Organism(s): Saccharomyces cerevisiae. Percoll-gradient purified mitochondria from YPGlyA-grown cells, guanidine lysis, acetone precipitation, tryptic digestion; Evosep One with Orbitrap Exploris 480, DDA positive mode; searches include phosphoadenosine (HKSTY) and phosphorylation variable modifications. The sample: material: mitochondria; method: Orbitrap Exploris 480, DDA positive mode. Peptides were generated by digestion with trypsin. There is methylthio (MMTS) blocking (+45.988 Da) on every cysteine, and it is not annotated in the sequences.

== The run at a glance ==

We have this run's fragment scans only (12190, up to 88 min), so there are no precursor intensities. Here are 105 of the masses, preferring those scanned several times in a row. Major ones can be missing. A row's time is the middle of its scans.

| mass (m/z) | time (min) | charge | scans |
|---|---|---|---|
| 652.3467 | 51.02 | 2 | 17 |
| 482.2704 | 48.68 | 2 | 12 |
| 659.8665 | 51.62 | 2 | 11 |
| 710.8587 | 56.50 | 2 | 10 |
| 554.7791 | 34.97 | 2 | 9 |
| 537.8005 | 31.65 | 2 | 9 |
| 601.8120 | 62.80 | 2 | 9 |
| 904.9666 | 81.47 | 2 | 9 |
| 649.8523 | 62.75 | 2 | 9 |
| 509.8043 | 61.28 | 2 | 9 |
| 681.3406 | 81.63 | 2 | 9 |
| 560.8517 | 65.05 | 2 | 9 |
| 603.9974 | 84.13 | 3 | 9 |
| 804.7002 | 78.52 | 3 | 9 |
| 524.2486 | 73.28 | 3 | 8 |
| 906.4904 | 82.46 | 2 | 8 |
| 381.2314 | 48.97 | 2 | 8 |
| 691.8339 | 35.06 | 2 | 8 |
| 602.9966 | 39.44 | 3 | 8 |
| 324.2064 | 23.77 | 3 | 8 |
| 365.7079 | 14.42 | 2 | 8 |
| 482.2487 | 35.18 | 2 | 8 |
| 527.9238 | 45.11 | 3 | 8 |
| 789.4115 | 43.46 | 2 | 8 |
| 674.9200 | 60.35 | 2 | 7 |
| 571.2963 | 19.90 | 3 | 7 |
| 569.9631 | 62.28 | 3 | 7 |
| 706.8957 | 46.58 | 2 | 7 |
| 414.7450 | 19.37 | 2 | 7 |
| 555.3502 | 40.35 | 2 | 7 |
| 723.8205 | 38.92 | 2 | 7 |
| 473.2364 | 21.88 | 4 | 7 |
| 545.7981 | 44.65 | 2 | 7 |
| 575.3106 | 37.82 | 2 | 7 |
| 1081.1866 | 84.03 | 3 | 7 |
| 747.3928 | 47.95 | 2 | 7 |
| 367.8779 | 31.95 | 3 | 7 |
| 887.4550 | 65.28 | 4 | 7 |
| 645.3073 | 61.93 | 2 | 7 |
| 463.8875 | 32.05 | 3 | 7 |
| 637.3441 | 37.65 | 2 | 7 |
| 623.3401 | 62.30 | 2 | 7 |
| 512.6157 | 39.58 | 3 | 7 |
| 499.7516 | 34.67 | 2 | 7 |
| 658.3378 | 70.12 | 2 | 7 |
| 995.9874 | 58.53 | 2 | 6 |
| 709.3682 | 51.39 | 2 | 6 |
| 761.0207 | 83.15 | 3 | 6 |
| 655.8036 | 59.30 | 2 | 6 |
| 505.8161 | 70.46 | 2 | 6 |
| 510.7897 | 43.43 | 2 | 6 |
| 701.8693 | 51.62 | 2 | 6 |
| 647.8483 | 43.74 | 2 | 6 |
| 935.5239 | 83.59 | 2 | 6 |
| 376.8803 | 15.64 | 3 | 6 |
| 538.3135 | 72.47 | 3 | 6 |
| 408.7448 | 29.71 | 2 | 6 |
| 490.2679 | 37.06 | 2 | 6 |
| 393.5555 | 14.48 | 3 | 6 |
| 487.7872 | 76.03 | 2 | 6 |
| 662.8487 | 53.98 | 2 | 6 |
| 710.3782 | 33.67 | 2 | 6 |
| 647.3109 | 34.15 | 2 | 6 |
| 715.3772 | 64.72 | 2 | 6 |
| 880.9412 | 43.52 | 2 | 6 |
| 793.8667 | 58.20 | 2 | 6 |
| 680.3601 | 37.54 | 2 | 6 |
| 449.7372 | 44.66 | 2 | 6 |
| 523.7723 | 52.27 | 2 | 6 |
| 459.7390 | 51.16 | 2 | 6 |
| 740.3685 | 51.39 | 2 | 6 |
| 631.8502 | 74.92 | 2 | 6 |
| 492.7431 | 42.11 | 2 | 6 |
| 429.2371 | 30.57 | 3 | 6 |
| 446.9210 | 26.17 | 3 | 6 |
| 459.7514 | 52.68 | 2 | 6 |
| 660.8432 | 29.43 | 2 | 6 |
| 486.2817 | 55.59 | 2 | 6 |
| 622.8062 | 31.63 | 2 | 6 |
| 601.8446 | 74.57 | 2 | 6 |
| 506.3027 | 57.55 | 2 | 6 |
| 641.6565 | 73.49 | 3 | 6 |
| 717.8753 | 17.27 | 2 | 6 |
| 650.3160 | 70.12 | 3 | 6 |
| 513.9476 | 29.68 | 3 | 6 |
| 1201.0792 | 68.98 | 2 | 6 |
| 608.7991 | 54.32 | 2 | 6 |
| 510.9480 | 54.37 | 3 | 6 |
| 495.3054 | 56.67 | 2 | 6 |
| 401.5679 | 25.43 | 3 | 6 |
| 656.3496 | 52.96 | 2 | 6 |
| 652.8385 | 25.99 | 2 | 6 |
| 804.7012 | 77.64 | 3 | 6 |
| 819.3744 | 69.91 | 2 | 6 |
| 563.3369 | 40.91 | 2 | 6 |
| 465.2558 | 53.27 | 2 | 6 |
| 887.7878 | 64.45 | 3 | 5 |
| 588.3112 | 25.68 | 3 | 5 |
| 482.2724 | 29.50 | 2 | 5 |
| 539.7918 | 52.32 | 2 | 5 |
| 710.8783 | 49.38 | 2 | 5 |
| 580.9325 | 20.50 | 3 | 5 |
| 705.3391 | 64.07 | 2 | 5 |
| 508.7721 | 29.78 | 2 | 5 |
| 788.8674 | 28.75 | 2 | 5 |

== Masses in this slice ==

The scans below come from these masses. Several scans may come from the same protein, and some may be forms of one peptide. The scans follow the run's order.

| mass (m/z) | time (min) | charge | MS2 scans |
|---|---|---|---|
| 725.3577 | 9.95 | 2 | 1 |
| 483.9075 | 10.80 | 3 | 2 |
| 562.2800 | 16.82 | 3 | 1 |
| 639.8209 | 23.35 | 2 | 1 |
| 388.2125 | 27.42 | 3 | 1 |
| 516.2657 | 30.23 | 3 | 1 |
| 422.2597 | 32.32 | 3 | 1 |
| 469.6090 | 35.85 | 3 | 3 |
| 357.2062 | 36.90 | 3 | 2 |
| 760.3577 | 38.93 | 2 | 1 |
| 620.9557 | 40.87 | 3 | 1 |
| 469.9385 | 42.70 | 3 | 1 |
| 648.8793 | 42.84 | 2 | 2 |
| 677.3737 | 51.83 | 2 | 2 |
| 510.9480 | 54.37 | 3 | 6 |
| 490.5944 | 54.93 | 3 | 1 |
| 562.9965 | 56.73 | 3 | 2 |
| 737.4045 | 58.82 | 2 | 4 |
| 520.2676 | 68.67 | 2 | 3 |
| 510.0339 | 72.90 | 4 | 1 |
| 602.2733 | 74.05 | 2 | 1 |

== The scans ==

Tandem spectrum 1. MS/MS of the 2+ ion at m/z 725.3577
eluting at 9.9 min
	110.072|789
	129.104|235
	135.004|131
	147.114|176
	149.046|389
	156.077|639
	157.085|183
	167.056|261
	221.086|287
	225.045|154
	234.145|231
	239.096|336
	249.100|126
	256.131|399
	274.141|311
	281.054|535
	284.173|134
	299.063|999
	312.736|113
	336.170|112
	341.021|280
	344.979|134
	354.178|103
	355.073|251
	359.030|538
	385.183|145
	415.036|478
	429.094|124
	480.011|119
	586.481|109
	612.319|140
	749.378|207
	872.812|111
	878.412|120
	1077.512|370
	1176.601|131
Peak annotations: y1 +H = 156.077, y3 +TQ = 385.183, y6 +GGI = 612.319, y7 +H = 749.378, y8 +E = 878.412, y10 +AQ = 1077.512, b3 +SSV = 274.141, b3-H2O = 256.131, imm H = 110.072
Putative peptide: SSVVAQEHGGITQH (confidence 0.99)
Protein: Translation initiation factor IF-2, mitochondrial (IFM1, P25038)

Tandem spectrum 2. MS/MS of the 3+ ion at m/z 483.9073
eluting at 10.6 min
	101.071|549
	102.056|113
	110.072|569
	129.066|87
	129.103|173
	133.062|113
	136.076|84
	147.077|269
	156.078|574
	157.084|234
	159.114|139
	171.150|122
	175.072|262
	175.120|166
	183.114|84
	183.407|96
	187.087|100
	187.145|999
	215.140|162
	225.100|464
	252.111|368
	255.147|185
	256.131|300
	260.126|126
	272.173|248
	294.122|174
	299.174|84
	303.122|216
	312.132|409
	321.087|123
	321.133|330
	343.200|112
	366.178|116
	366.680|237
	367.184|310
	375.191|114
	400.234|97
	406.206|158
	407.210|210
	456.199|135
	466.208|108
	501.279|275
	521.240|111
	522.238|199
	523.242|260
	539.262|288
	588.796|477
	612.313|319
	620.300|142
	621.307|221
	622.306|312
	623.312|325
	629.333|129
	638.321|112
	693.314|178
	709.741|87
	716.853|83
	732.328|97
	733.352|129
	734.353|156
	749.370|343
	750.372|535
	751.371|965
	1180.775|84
The same neutral mass as scan 1, in a different charge state. Recurring here: that scan's y1, y6 and y7.
Peak annotations: y1 +H = 156.078, y6 = 612.313, y7 +H = 749.370, y7 2+ = 375.191, y10 2+ +AQE = 539.262, y11 2+ +V = 588.796, b2 +SS = 175.072, y7-NH3 2+ = 366.680, b3-H2O = 256.131, a2 = 147.077, internal-HGG = 252.111, internal-VAQ = 299.174, internal-ITQ = 343.200, internal-AQEH = 466.208, imm Q = 101.071, imm E = 102.056, imm H = 110.072
Putative peptide: SSVVAQEHGGITQH (confidence 0.90)
Protein: Translation initiation factor IF-2, mitochondrial (IFM1, P25038)

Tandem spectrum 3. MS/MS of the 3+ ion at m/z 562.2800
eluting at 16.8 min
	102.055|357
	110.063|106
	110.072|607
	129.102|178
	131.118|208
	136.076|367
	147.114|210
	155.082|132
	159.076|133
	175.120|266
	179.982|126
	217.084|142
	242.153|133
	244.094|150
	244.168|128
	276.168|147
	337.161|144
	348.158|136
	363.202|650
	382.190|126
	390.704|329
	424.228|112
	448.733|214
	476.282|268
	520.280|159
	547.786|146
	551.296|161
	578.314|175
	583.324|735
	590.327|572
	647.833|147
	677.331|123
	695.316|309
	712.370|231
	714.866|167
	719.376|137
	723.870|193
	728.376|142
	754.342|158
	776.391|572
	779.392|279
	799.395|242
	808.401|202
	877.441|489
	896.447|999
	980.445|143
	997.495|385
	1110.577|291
Peak annotations: y1 +R = 175.120, y2 +T = 276.168, y3 +S = 363.202, y4 +I = 476.282, y5 +N = 590.327, y6 +E = 719.376, y7 +G = 776.391, y8 +T = 877.441, b6 = 695.316, b6 2+ = 348.158, b7 +L = 808.401, y12-NH3 2+ = 677.331, imm E = 102.055, imm H = 110.072
Putative peptide: VSQHNELTGENISTR (confidence 0.99)
Protein: Peroxisomal ATPase PEX6 (PEX6, P33760)

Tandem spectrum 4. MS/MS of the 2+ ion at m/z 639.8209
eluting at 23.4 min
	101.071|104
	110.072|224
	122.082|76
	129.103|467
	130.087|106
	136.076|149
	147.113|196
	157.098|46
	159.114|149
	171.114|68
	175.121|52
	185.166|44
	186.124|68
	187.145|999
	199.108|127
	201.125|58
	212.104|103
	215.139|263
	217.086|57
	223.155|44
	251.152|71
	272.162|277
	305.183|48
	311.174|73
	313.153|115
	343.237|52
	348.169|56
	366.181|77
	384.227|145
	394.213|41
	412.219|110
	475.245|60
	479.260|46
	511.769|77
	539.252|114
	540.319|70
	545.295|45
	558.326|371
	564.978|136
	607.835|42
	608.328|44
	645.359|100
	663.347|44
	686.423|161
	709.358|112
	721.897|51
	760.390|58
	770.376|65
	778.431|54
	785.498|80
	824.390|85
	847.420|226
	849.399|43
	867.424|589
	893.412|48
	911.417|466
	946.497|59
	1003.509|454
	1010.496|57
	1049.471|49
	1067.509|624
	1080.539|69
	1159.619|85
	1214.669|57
Peak annotations: y1 +K = 147.113, y8 = 770.376, y9 +P = 867.424, y11 +NV = 1080.539, b2 +TP = 199.108, b3 +N = 313.153, b4 +V = 412.219, y1-H2O = 129.103, y1-NH3 = 130.087, b4-H2O = 394.213, a2 = 171.114, a4 = 384.227
Putative peptide: TPNVPSGGSFSTK (confidence 0.90)
Protein: Membrane-anchored lipid-binding protein LAM5 (LAM5, P43560)

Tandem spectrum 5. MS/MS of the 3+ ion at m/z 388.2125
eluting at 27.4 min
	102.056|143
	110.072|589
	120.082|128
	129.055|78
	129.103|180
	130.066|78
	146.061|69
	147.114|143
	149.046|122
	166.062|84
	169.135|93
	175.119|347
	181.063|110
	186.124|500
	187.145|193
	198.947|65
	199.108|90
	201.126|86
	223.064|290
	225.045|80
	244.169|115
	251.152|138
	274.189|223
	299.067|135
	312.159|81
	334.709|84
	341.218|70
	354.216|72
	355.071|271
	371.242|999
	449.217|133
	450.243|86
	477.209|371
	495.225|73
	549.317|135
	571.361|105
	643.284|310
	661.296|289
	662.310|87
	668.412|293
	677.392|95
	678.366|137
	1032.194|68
Peak annotations: y1 +R = 175.119, y2 +V = 274.189, y3 +P = 371.242, y3 2+ = 186.124, y5 +SL = 571.361, y6 +P = 668.412, y6 2+ = 334.709, b4 = 495.225, y3-NH3 = 354.216, b4-H2O = 477.209, b6-H2O = 661.296, a1 = 102.056, internal-SL = 201.126, internal-IH = 251.152, imm H = 110.072
Putative peptide: EDIHPSLPVR (confidence 0.99)
Protein: Glutamate--tRNA ligase, mitochondrial (MSE1, P48525)

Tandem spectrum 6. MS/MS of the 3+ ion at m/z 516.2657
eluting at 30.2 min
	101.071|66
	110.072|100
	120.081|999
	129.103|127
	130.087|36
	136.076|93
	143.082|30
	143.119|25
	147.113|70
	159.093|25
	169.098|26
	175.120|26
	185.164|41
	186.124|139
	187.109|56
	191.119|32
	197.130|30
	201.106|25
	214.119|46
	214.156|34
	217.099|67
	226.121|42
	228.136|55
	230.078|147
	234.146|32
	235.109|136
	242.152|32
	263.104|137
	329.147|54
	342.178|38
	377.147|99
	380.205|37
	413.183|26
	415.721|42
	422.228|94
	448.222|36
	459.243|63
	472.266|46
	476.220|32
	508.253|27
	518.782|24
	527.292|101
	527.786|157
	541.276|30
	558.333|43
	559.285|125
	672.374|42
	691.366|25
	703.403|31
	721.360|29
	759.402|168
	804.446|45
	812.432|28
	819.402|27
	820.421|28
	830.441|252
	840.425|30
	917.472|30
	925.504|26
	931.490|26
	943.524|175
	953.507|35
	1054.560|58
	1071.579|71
Peak annotations: y1 +K = 147.113, y2 +S = 234.146, y4 +ST = 422.228, y5 +H = 559.285, y6 +L = 672.374, y7 +S = 759.402, y7 2+ = 380.205, y8 +A = 830.441, y8 2+ = 415.721, y9 +L = 943.524, y9 2+ = 472.266, y10 +Q = 1071.579, b2 +FD = 263.104, b3 +N = 377.147, b4 +V = 476.220, y1-H2O = 129.103, y1-NH3 = 130.087, y3-H2O 2+ = 159.093, y5-H2O = 541.276, y8-H2O = 812.432, y9-H2O = 925.504, y10-NH3 = 1054.560, y10-H2O 2+ = 527.292, y10-NH3 2+ = 527.786, y13-H2O 2+ = 691.366, a2 = 235.109, a4 = 448.222, internal-NV-CO = 186.124, internal-NV = 214.119, internal-QL-CO = 214.156, internal-VQ = 228.136, internal-DN = 230.078, internal-QL = 242.152, internal-DNV = 329.147, internal-NVQ = 342.178, imm Q = 101.071, imm H = 110.072, imm F = 120.081
Putative peptide: FDNVQLASLHSTSK (confidence 0.99)
Protein: Alanine aminotransferase, mitochondrial (ALT1, P52893)

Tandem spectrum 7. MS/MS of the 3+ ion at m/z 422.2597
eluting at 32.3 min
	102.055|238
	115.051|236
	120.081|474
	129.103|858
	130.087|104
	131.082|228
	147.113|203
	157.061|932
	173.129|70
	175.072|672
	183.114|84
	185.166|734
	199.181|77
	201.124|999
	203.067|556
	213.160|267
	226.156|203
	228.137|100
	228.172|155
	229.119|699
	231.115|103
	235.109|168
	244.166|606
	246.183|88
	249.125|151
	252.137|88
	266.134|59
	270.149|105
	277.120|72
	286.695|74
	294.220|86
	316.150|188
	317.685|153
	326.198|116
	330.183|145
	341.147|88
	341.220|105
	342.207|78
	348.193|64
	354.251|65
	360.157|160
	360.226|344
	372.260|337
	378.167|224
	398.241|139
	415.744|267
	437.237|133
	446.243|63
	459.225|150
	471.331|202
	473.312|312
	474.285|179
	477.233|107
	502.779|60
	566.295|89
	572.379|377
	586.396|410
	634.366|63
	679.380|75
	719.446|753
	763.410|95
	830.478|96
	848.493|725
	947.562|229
Peak annotations: y1 +K = 147.113, y2 +V = 246.183, y3 +N = 360.226, y4 +I = 473.312, y5 +L = 586.396, b2 +PK = 226.156, b5 +PNE = 566.295, b6 +I = 679.380, y1-H2O = 129.103, y1-NH3 = 130.087, y2-H2O = 228.172, imm E = 102.055
Putative peptide: PKPNEILINVK (confidence 0.90)
Protein: Alcohol dehydrogenase 3, mitochondrial (ADH3, P07246) (or a close relative)

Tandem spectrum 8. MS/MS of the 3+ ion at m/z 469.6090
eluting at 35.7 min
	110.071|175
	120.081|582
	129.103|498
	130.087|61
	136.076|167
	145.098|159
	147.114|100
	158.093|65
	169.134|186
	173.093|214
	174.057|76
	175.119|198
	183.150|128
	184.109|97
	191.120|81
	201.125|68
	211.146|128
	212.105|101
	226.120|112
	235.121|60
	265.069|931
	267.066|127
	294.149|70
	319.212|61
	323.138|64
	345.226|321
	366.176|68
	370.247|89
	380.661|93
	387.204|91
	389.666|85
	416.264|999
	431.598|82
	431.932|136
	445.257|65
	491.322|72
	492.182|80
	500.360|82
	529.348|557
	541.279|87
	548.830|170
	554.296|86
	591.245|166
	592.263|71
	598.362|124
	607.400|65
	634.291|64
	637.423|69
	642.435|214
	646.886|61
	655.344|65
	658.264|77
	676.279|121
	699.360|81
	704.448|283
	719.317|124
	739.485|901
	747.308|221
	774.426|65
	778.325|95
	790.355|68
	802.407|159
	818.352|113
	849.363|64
Peak annotations: y1 +R = 175.119, y3 +GL = 345.226, y4 +A = 416.264, y5 +I = 529.348, y6 +L = 642.435, y7 +P = 739.485, y7 2+ = 370.247, y9 2+ +NK = 491.322, y10 2+ +D = 548.830, y11 2+ +V = 598.362, y12 2+ +P = 646.886, y12 3+ = 431.598, b2 +NP = 212.105, y1-NH3 = 158.093, b3-NH3 = 294.149, a2 = 184.109, internal-PVDNK = 554.296
Putative peptide: NPVDNKPLIAGLR (confidence 0.99)
Protein: Coenzyme Q-binding protein COQ10, mitochondrial (COQ10, Q08058)

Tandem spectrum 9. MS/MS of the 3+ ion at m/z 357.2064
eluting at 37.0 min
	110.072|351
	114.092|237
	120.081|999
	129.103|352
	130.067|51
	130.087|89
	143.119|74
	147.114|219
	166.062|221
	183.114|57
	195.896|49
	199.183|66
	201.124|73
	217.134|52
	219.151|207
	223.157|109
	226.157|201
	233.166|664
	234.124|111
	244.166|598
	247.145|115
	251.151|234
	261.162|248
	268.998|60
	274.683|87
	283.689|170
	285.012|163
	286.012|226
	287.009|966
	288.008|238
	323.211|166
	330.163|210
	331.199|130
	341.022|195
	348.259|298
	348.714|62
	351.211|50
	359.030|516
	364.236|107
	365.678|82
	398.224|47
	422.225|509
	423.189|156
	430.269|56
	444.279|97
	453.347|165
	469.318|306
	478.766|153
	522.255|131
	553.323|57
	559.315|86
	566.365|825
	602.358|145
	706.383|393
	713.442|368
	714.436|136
Peak annotations: y1 +K = 147.114, y2 +P = 244.166, y7 2+ = 422.225, y8 2+ +I = 478.766, y1-H2O = 129.103, y1-NH3 = 130.087, y2-H2O = 226.157, a2 = 199.183, imm H = 110.072, imm F = 120.081
Putative peptide: LISDHFLPK (confidence 0.98)
Protein: Sulfite reductase [NADPH] subunit beta (MET5, P47169)

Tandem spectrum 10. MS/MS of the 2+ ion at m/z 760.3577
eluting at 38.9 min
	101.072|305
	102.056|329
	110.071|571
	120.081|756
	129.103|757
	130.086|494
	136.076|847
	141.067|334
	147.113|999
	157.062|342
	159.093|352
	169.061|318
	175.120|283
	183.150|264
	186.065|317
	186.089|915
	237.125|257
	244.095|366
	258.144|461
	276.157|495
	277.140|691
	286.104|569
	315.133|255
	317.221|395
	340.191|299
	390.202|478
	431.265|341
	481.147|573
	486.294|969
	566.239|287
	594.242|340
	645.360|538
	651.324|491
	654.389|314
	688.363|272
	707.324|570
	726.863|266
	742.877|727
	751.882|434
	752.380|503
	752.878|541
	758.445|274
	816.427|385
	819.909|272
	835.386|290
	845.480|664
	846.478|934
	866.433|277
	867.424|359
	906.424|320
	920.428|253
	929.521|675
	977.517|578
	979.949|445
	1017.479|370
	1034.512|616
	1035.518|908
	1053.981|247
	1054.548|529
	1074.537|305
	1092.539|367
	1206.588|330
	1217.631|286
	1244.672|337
Peak annotations: y1 +K = 147.113, y3 +GI = 317.221, y4 +N = 431.265, y6 +DV = 645.360, y7 +I = 758.445, y8 +S = 845.480, b2 +AN = 186.089, b3 +E = 315.133, y1-H2O = 129.103, y1-NH3 = 130.086, b2-NH3 = 169.061, imm E = 102.056
Putative peptide: ANENDMSIDVNGIK (confidence 0.99)
Protein: Iron-sulfur cluster biogenesis chaperone, mitochondrial (SSQ1, Q05931)

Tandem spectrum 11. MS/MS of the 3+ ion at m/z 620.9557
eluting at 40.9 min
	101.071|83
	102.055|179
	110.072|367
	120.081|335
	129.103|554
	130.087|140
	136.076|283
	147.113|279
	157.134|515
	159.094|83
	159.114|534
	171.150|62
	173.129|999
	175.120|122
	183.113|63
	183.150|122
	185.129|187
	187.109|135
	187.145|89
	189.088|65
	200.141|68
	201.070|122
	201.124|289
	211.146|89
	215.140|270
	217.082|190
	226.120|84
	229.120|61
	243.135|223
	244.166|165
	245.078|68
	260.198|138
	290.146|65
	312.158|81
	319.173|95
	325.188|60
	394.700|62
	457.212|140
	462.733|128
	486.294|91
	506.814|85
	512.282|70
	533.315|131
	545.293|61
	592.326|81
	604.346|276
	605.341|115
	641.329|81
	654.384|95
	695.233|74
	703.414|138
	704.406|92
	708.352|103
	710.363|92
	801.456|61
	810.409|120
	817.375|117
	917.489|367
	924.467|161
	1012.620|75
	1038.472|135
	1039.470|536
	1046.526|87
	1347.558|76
Peak annotations: y1 +K = 147.113, y2 +L = 260.198, y4 +HD = 512.282, y5 +E = 641.329, b2 +AL = 185.129, y1-H2O = 129.103, y1-NH3 = 130.087, a2 = 157.134, imm E = 102.055, imm H = 110.072
Putative peptide: ALDTIEDDM[Oxidation]SIEHDLK (confidence 0.90)
Protein: Squalene synthase ERG9 (ERG9, P29704)

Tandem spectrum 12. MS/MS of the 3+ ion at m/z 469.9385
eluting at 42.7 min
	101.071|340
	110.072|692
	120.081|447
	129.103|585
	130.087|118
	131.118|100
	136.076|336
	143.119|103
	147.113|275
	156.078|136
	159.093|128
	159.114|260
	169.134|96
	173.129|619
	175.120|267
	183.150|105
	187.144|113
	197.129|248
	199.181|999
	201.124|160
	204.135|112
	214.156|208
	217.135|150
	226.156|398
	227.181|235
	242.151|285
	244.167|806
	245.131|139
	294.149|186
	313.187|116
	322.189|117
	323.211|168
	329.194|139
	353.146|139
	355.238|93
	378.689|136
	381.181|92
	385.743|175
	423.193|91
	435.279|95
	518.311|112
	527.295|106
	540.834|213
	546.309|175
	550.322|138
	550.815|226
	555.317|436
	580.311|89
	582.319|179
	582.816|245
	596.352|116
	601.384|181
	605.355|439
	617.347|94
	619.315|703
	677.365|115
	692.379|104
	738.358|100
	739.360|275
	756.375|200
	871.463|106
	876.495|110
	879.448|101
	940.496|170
Peak annotations: y1 +K = 147.113, y2 +M[Oxidation] = 294.149, y3 +E = 423.193, y5 +PV = 619.315, y6 +H = 756.375, y6 2+ = 378.689, y8 +AL = 940.496, y9 2+ +L = 527.295, b3 +LLQ = 355.238, y1-H2O = 129.103, y1-NH3 = 130.087, y5-CH4SO = 555.317, y6-CH4SO = 692.379, y6-H2O = 738.358, y8-CH4SO = 876.495, y10-H2O 2+ = 582.319, y10-NH3 2+ = 582.816, a2 = 199.181, internal-QLA = 313.187, internal-ALH = 322.189, imm Q = 101.071, imm H = 110.072
Putative peptide: LLQLALHPVEM[Oxidation]K (confidence 0.99)
Protein: Squalene synthase ERG9 (ERG9, P29704)

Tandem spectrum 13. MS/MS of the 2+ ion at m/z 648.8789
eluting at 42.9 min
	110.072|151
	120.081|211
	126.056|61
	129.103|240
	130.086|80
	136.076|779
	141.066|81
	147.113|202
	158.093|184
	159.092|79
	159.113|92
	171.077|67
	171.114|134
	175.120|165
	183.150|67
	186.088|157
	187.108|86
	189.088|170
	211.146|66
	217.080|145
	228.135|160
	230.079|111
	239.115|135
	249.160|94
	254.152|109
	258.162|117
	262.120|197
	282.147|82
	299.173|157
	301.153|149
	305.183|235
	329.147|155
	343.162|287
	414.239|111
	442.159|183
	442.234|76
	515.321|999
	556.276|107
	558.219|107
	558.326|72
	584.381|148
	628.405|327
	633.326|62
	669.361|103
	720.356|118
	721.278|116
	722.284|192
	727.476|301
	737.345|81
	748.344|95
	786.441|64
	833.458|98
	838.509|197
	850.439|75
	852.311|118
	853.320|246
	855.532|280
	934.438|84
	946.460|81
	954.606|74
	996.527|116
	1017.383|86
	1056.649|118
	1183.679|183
Peak annotations: y1 +K = 147.113, y3 +SA = 305.183, y5 +PI = 515.321, y6 +I = 628.405, y7 +V = 727.476, y8 +Q = 855.532, y9 +V = 954.606, y12 +GGD = 1183.679, b2 +IG = 171.114, b3 +G = 228.135, b4 +D = 343.162, b5 +V = 442.234, b7 +QV = 669.361, y1-H2O = 129.103, y1-NH3 = 130.086, y8-NH3 = 838.509, a5 = 414.239, internal-GGD = 230.079, internal-GGDV = 329.147
Putative peptide: IGGDVQVIPISAK (confidence 0.99)
Protein: Translation initiation factor IF-2, mitochondrial (IFM1, P25038)

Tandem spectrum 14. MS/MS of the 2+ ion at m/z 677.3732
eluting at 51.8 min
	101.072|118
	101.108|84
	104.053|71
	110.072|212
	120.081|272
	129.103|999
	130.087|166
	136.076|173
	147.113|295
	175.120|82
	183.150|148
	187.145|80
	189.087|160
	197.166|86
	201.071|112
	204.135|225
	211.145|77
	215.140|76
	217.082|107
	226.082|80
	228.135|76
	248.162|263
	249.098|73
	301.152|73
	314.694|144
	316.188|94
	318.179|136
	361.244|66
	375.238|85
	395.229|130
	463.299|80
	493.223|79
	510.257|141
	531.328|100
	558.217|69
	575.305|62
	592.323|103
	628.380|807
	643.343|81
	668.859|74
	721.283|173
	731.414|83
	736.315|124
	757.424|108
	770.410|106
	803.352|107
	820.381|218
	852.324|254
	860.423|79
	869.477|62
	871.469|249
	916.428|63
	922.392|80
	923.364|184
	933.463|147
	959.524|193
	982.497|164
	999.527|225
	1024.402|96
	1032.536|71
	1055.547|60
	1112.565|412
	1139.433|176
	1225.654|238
Peak annotations: y1 +K = 147.113, y2 +T = 248.162, y3 +F = 395.229, y4 +D = 510.257, y6 +FI = 770.410, y7 +V = 869.477, y9 +GE = 1055.547, y10 +G = 1112.565, y11 +L = 1225.654, b7 = 731.414, b9 +ID = 959.524, y1-H2O = 129.103, y1-NH3 = 130.087, a1 = 101.108, precursor-NH3 2+ = 668.859, internal-LGG = 228.135, imm F = 120.081
Putative peptide: KLGGEVFIDFTK (confidence 0.99)
Protein: Alcohol dehydrogenase 3, mitochondrial (ADH3, P07246)

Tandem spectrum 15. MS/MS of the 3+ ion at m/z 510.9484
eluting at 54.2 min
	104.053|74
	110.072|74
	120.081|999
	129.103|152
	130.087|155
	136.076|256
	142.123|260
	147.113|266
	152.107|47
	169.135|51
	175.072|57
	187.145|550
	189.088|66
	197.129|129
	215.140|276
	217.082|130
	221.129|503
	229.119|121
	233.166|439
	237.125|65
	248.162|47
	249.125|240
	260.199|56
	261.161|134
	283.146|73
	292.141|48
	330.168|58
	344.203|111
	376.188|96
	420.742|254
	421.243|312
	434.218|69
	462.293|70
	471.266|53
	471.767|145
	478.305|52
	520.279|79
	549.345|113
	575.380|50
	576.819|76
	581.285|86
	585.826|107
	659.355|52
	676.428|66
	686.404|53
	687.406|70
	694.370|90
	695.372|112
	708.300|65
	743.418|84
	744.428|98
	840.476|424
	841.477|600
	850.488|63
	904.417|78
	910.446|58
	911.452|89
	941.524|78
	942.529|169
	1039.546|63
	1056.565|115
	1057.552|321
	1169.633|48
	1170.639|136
Peak annotations: y1 +K = 147.113, y2 +L = 260.199, y4 +AF = 478.305, y5 +A = 549.345, y6 +H = 686.404, y7 +G = 743.418, y8 +P = 840.476, y8 2+ = 420.742, y9 +T = 941.524, y9 2+ = 471.266, y11 +LD = 1169.633, b2 +IT = 215.140, y1-H2O = 129.103, y1-NH3 = 130.087, b2-H2O = 197.129, b3-H2O = 344.203, a2 = 187.145, internal-PGH = 292.141, internal-LDT = 330.168, internal-FLD = 376.188, internal-PGHAA = 434.218, internal-PGHAAF = 581.285, imm H = 110.072, imm F = 120.081
Putative peptide: ITFLDTPGHAAFLK (confidence 0.99)
Protein: Translation initiation factor IF-2, mitochondrial (IFM1, P25038)

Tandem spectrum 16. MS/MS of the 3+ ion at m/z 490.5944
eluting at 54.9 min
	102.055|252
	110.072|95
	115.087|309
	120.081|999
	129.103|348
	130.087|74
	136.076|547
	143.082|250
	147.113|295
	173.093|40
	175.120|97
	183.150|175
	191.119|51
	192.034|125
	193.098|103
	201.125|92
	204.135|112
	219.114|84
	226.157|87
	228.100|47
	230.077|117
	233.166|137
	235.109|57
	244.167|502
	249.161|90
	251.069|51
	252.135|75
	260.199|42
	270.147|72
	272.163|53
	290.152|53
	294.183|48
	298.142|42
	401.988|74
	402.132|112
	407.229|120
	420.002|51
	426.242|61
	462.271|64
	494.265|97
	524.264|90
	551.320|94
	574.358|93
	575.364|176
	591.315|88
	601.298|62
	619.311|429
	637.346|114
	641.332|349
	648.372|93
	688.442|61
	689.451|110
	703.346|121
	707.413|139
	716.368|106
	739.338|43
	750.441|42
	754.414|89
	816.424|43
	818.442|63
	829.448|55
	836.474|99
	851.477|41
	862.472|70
Peak annotations: y1 +K = 147.113, y2 +P = 244.167, y3 +Y = 407.229, y4 +S = 494.265, y5 +F = 641.332, y6 +I = 754.414, y7 +P = 851.477, y7 2+ = 426.242, b5 = 619.311, b6 +P = 716.368, b7 +I = 829.448, y1-H2O = 129.103, y1-NH3 = 130.087, y2-H2O = 226.157, b5-H2O = 601.298, a5 = 591.315, internal-FS = 235.109, imm E = 102.055, imm F = 120.081, imm Y = 136.076
Putative peptide: KVDFEPIFSYPK (confidence 0.99)
Protein: NAD-capped RNA hydrolase NPY1 (NPY1, P53164)

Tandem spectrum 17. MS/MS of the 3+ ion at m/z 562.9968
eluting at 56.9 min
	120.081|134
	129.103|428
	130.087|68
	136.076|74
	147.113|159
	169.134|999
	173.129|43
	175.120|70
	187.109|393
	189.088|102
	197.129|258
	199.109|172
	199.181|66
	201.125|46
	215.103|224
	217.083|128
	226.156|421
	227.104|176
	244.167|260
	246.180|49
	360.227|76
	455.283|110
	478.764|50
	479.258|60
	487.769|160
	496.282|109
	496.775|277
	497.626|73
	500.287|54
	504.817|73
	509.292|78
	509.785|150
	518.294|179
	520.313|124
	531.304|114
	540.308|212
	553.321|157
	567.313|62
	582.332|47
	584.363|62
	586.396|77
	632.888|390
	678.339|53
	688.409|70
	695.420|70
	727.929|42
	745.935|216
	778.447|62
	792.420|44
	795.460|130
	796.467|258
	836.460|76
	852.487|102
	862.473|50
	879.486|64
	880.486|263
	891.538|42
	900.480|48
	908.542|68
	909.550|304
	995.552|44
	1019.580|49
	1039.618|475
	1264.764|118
Relative to scan 7, this peptide measures about 422.21 Da heavier. The peaks in common include scan 7's y1, y2, y3 and y5.
Peak annotations: y1 +K = 147.113, y2 +V = 246.180, y3 +N = 360.227, y5 +LI = 586.396, y9 = 1039.618, y9 2+ = 520.313, y10 2+ +K = 584.363, y11 +P = 1264.764, y11 2+ = 632.888, y13 2+ +PE = 745.935, y13 3+ = 497.626, b2 +PV = 197.129, y1-H2O = 129.103, y1-NH3 = 130.087, y12-H2O 2+ = 688.409, a2 = 169.134, internal-PNEIL = 567.313
Putative peptide: PVPEPKPNEILINVK (confidence 0.99)
Protein: Alcohol dehydrogenase 3, mitochondrial (ADH3, P07246)

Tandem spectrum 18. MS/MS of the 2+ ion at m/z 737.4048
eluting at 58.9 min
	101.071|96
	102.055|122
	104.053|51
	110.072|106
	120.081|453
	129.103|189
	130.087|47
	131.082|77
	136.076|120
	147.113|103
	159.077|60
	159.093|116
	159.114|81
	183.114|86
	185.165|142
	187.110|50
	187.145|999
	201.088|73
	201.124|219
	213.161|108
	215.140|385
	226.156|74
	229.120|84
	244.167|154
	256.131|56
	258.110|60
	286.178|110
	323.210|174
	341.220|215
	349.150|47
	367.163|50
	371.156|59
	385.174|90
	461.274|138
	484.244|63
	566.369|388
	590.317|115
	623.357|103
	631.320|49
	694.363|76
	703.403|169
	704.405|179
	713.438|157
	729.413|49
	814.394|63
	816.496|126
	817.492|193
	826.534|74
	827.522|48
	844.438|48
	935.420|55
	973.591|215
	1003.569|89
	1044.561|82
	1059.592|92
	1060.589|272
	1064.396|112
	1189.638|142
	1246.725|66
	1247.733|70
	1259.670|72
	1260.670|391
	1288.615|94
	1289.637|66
Peak annotations: y1 +K = 147.113, y4 +SQV = 461.274, y5 +E = 590.317, y6 +I = 703.403, y9 +GWI = 1059.592, y11 +AE = 1259.670, b2 +TI = 215.140, b3 +A = 286.178, y1-H2O = 129.103, y1-NH3 = 130.087, a2 = 187.145, internal-AEG = 258.110, imm Q = 101.071, imm E = 102.055, imm W = 159.093
Putative peptide: TIAEGWIIESQVK (confidence 0.90)
Protein: Translation initiation factor IF-2, mitochondrial (IFM1, P25038)

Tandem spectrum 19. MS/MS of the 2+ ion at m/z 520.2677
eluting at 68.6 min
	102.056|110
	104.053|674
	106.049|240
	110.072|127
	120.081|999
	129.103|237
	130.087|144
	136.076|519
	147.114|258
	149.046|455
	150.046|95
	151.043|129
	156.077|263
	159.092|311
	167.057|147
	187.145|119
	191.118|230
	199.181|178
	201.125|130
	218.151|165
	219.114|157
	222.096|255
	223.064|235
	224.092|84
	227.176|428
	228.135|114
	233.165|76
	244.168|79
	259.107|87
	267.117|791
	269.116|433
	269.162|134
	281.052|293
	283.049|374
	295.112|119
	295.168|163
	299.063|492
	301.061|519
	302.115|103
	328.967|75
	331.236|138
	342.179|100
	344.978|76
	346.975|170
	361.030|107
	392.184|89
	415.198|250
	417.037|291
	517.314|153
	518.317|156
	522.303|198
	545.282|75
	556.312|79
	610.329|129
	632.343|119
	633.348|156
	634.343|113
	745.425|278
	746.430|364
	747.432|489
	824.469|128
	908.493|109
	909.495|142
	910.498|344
Peak annotations: y1 +K = 147.114, y2 +A = 218.151, y3 +L = 331.236, y4 +W = 517.314, y5 +D = 632.343, y6 +L = 745.425, y7 +Y = 908.493, b2 +MY = 295.112, y1-H2O = 129.103, y1-NH3 = 130.087, y2-NH3 = 201.125, a2 = 267.117, internal-YLD = 392.184, internal-LDW = 415.198, imm M = 104.053, imm Y = 136.076, imm W = 159.092
Putative peptide: MYLDWLAK (confidence 0.99)
Protein: NAD-capped RNA hydrolase NPY1 (NPY1, P53164)

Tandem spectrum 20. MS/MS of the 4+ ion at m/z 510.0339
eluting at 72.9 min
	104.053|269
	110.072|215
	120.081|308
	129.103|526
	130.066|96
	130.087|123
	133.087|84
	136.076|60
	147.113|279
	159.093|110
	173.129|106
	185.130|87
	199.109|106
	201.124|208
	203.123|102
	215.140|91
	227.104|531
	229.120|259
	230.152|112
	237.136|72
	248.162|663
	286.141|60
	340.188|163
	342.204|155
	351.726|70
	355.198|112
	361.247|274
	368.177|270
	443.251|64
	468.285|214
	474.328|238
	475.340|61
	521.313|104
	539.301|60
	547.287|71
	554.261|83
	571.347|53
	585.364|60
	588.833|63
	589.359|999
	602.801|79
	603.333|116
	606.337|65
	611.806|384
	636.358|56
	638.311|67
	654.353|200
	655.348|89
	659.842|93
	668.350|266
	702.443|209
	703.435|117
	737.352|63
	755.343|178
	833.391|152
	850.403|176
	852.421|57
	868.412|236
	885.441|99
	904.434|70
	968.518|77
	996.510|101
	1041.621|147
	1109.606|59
Peak annotations: y1 +K = 147.113, y2 +T = 248.162, y3 +L = 361.247, y4 +L = 474.328, y5 +D = 589.359, y6 +I = 702.443, y6 2+ = 351.726, y9 +PEI = 1041.621, y9 2+ = 521.313, y10 2+ +K = 585.364, b3 +MVH = 368.177, b4 +W = 554.261, b6 +NS = 755.343, b7 +I = 868.412, b8 +K = 996.510, b9 2+ +P = 547.287, b10 2+ +E = 611.806, b11 2+ +I = 668.350, y1-H2O = 129.103, y1-NH3 = 130.087, y2-H2O = 230.152, y5-H2O = 571.347, b7-H2O = 850.403, b10-H2O 2+ = 602.801, b11-NH3 2+ = 659.842, a2 = 203.123, a8 = 968.518, internal-SI-CO = 173.129, internal-PE-CO = 199.109, internal-SI = 201.124, internal-LT = 215.140, internal-PE = 227.104, internal-ID = 229.120, internal-VH = 237.136, internal-PEI = 340.188, internal-IID = 342.204, internal-KPE = 355.198, internal-DLLT = 443.251, internal-IKPE = 468.285, imm M = 104.053, imm H = 110.072, imm W = 159.093
Putative peptide: MVHWNSIKPEIIDLLTK (confidence 0.99)
Protein: NifU-like protein, mitochondrial (NFU1, P32860)

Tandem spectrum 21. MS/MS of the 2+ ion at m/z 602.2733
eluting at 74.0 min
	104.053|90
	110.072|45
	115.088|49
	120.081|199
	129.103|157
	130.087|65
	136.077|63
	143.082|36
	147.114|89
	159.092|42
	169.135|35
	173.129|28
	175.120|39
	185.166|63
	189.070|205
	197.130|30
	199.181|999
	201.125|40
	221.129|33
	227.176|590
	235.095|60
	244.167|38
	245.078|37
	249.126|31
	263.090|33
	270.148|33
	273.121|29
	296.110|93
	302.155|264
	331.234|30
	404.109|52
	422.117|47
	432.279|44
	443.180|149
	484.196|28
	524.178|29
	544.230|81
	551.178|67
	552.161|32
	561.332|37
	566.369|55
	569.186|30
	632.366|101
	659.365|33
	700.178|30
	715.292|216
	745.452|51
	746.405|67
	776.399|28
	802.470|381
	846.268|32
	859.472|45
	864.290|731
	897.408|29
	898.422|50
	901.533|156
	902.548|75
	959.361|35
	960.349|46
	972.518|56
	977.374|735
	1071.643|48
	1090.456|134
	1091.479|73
Peak annotations: y1 +K = 147.114, y2 +C = 296.110, y3 +F = 443.180, y4 +T = 544.230, y6 +GN = 715.292, y7 +C = 864.290, y8 +I = 977.374, y9 +L = 1090.456, b2 +IL = 227.176, y1-H2O = 129.103, y1-NH3 = 130.087, y8-H2O = 959.361, y8-NH3 = 960.349, a2 = 199.181, internal-TF-CO = 221.129, internal-IC-CO = 235.095, internal-TF = 249.126, internal-IC = 263.090, internal-GNT = 273.121, internal-CGNT = 422.117, imm F = 120.081
Putative peptide: ILICGNTFCK (confidence 0.99)
Protein: Translation initiation factor IF-2, mitochondrial (IFM1, P25038)
Likely co-fragmented peptide: MGLVGLAETLAK, 2+, precursor 601.84. Ions: b2 = 189.070, b3 = 302.155, y3 = 331.234, y6 = 632.366, y7 = 745.452, y8 = 802.470, y9 = 901.533, y11 = 1071.643

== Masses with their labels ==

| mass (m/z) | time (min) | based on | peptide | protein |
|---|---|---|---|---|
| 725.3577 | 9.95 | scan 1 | SSVVAQEHGGITQH | IFM1 |
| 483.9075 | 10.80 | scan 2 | SSVVAQEHGGITQH | IFM1 |
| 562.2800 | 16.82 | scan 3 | VSQHNELTGENISTR | PEX6 |
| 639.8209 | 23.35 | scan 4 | TPNVPSGGSFSTK | LAM5 |
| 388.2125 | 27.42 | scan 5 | EDIHPSLPVR | MSE1 |
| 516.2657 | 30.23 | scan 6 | FDNVQLASLHSTSK | ALT1 |
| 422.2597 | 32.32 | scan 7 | PKPNEILINVK | ADH3 (or a close relative) |
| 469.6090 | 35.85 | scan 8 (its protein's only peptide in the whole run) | NPVDNKPLIAGLR | COQ10 (rests on one peptide) |
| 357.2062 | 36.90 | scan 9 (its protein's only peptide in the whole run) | LISDHFLPK | MET5 (rests on one peptide) |
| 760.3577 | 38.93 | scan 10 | ANENDMSIDVNGIK | SSQ1 |
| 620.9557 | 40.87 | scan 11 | ALDTIEDDM[Oxidation]SIEHDLK | ERG9 |
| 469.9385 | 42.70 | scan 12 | LLQLALHPVEM[Oxidation]K | ERG9 |
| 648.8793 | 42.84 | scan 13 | IGGDVQVIPISAK | IFM1 |
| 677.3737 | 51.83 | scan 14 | KLGGEVFIDFTK | ADH3 |
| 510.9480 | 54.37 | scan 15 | ITFLDTPGHAAFLK | IFM1 |
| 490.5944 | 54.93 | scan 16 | KVDFEPIFSYPK | NPY1 |
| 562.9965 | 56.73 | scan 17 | PVPEPKPNEILINVK | ADH3 |
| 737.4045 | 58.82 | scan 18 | TIAEGWIIESQVK | IFM1 |
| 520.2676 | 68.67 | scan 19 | MYLDWLAK | NPY1 |
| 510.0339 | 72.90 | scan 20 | MVHWNSIKPEIIDLLTK | NFU1 |
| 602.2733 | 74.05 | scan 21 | ILICGNTFCK | IFM1 |

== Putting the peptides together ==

- Scans 1, 2, 13, 15, 18 and 21: 5 peptides of Translation initiation factor IF-2, mitochondrial (IFM1, P25038). These scans cover residues 168-181, 196-209, 286-298, 327-339 and 360-369 of its 676 residues.
- Scans 7, 14 and 17: 3 peptides of Alcohol dehydrogenase 3, mitochondrial (ADH3, P07246). These scans cover residues 52-66 and 240-251 of its 375 residues. 1 of the peptides could also come from a close relative.
- Scans 11 and 12: 2 peptides of Squalene synthase ERG9 (ERG9, P29704). These scans cover residues 4-15 and 77-92 of its 444 residues.
- Scans 16 and 19: 2 peptides of NAD-capped RNA hydrolase NPY1 (NPY1, P53164). These scans cover residues 135-146 and 168-175 of its 384 residues.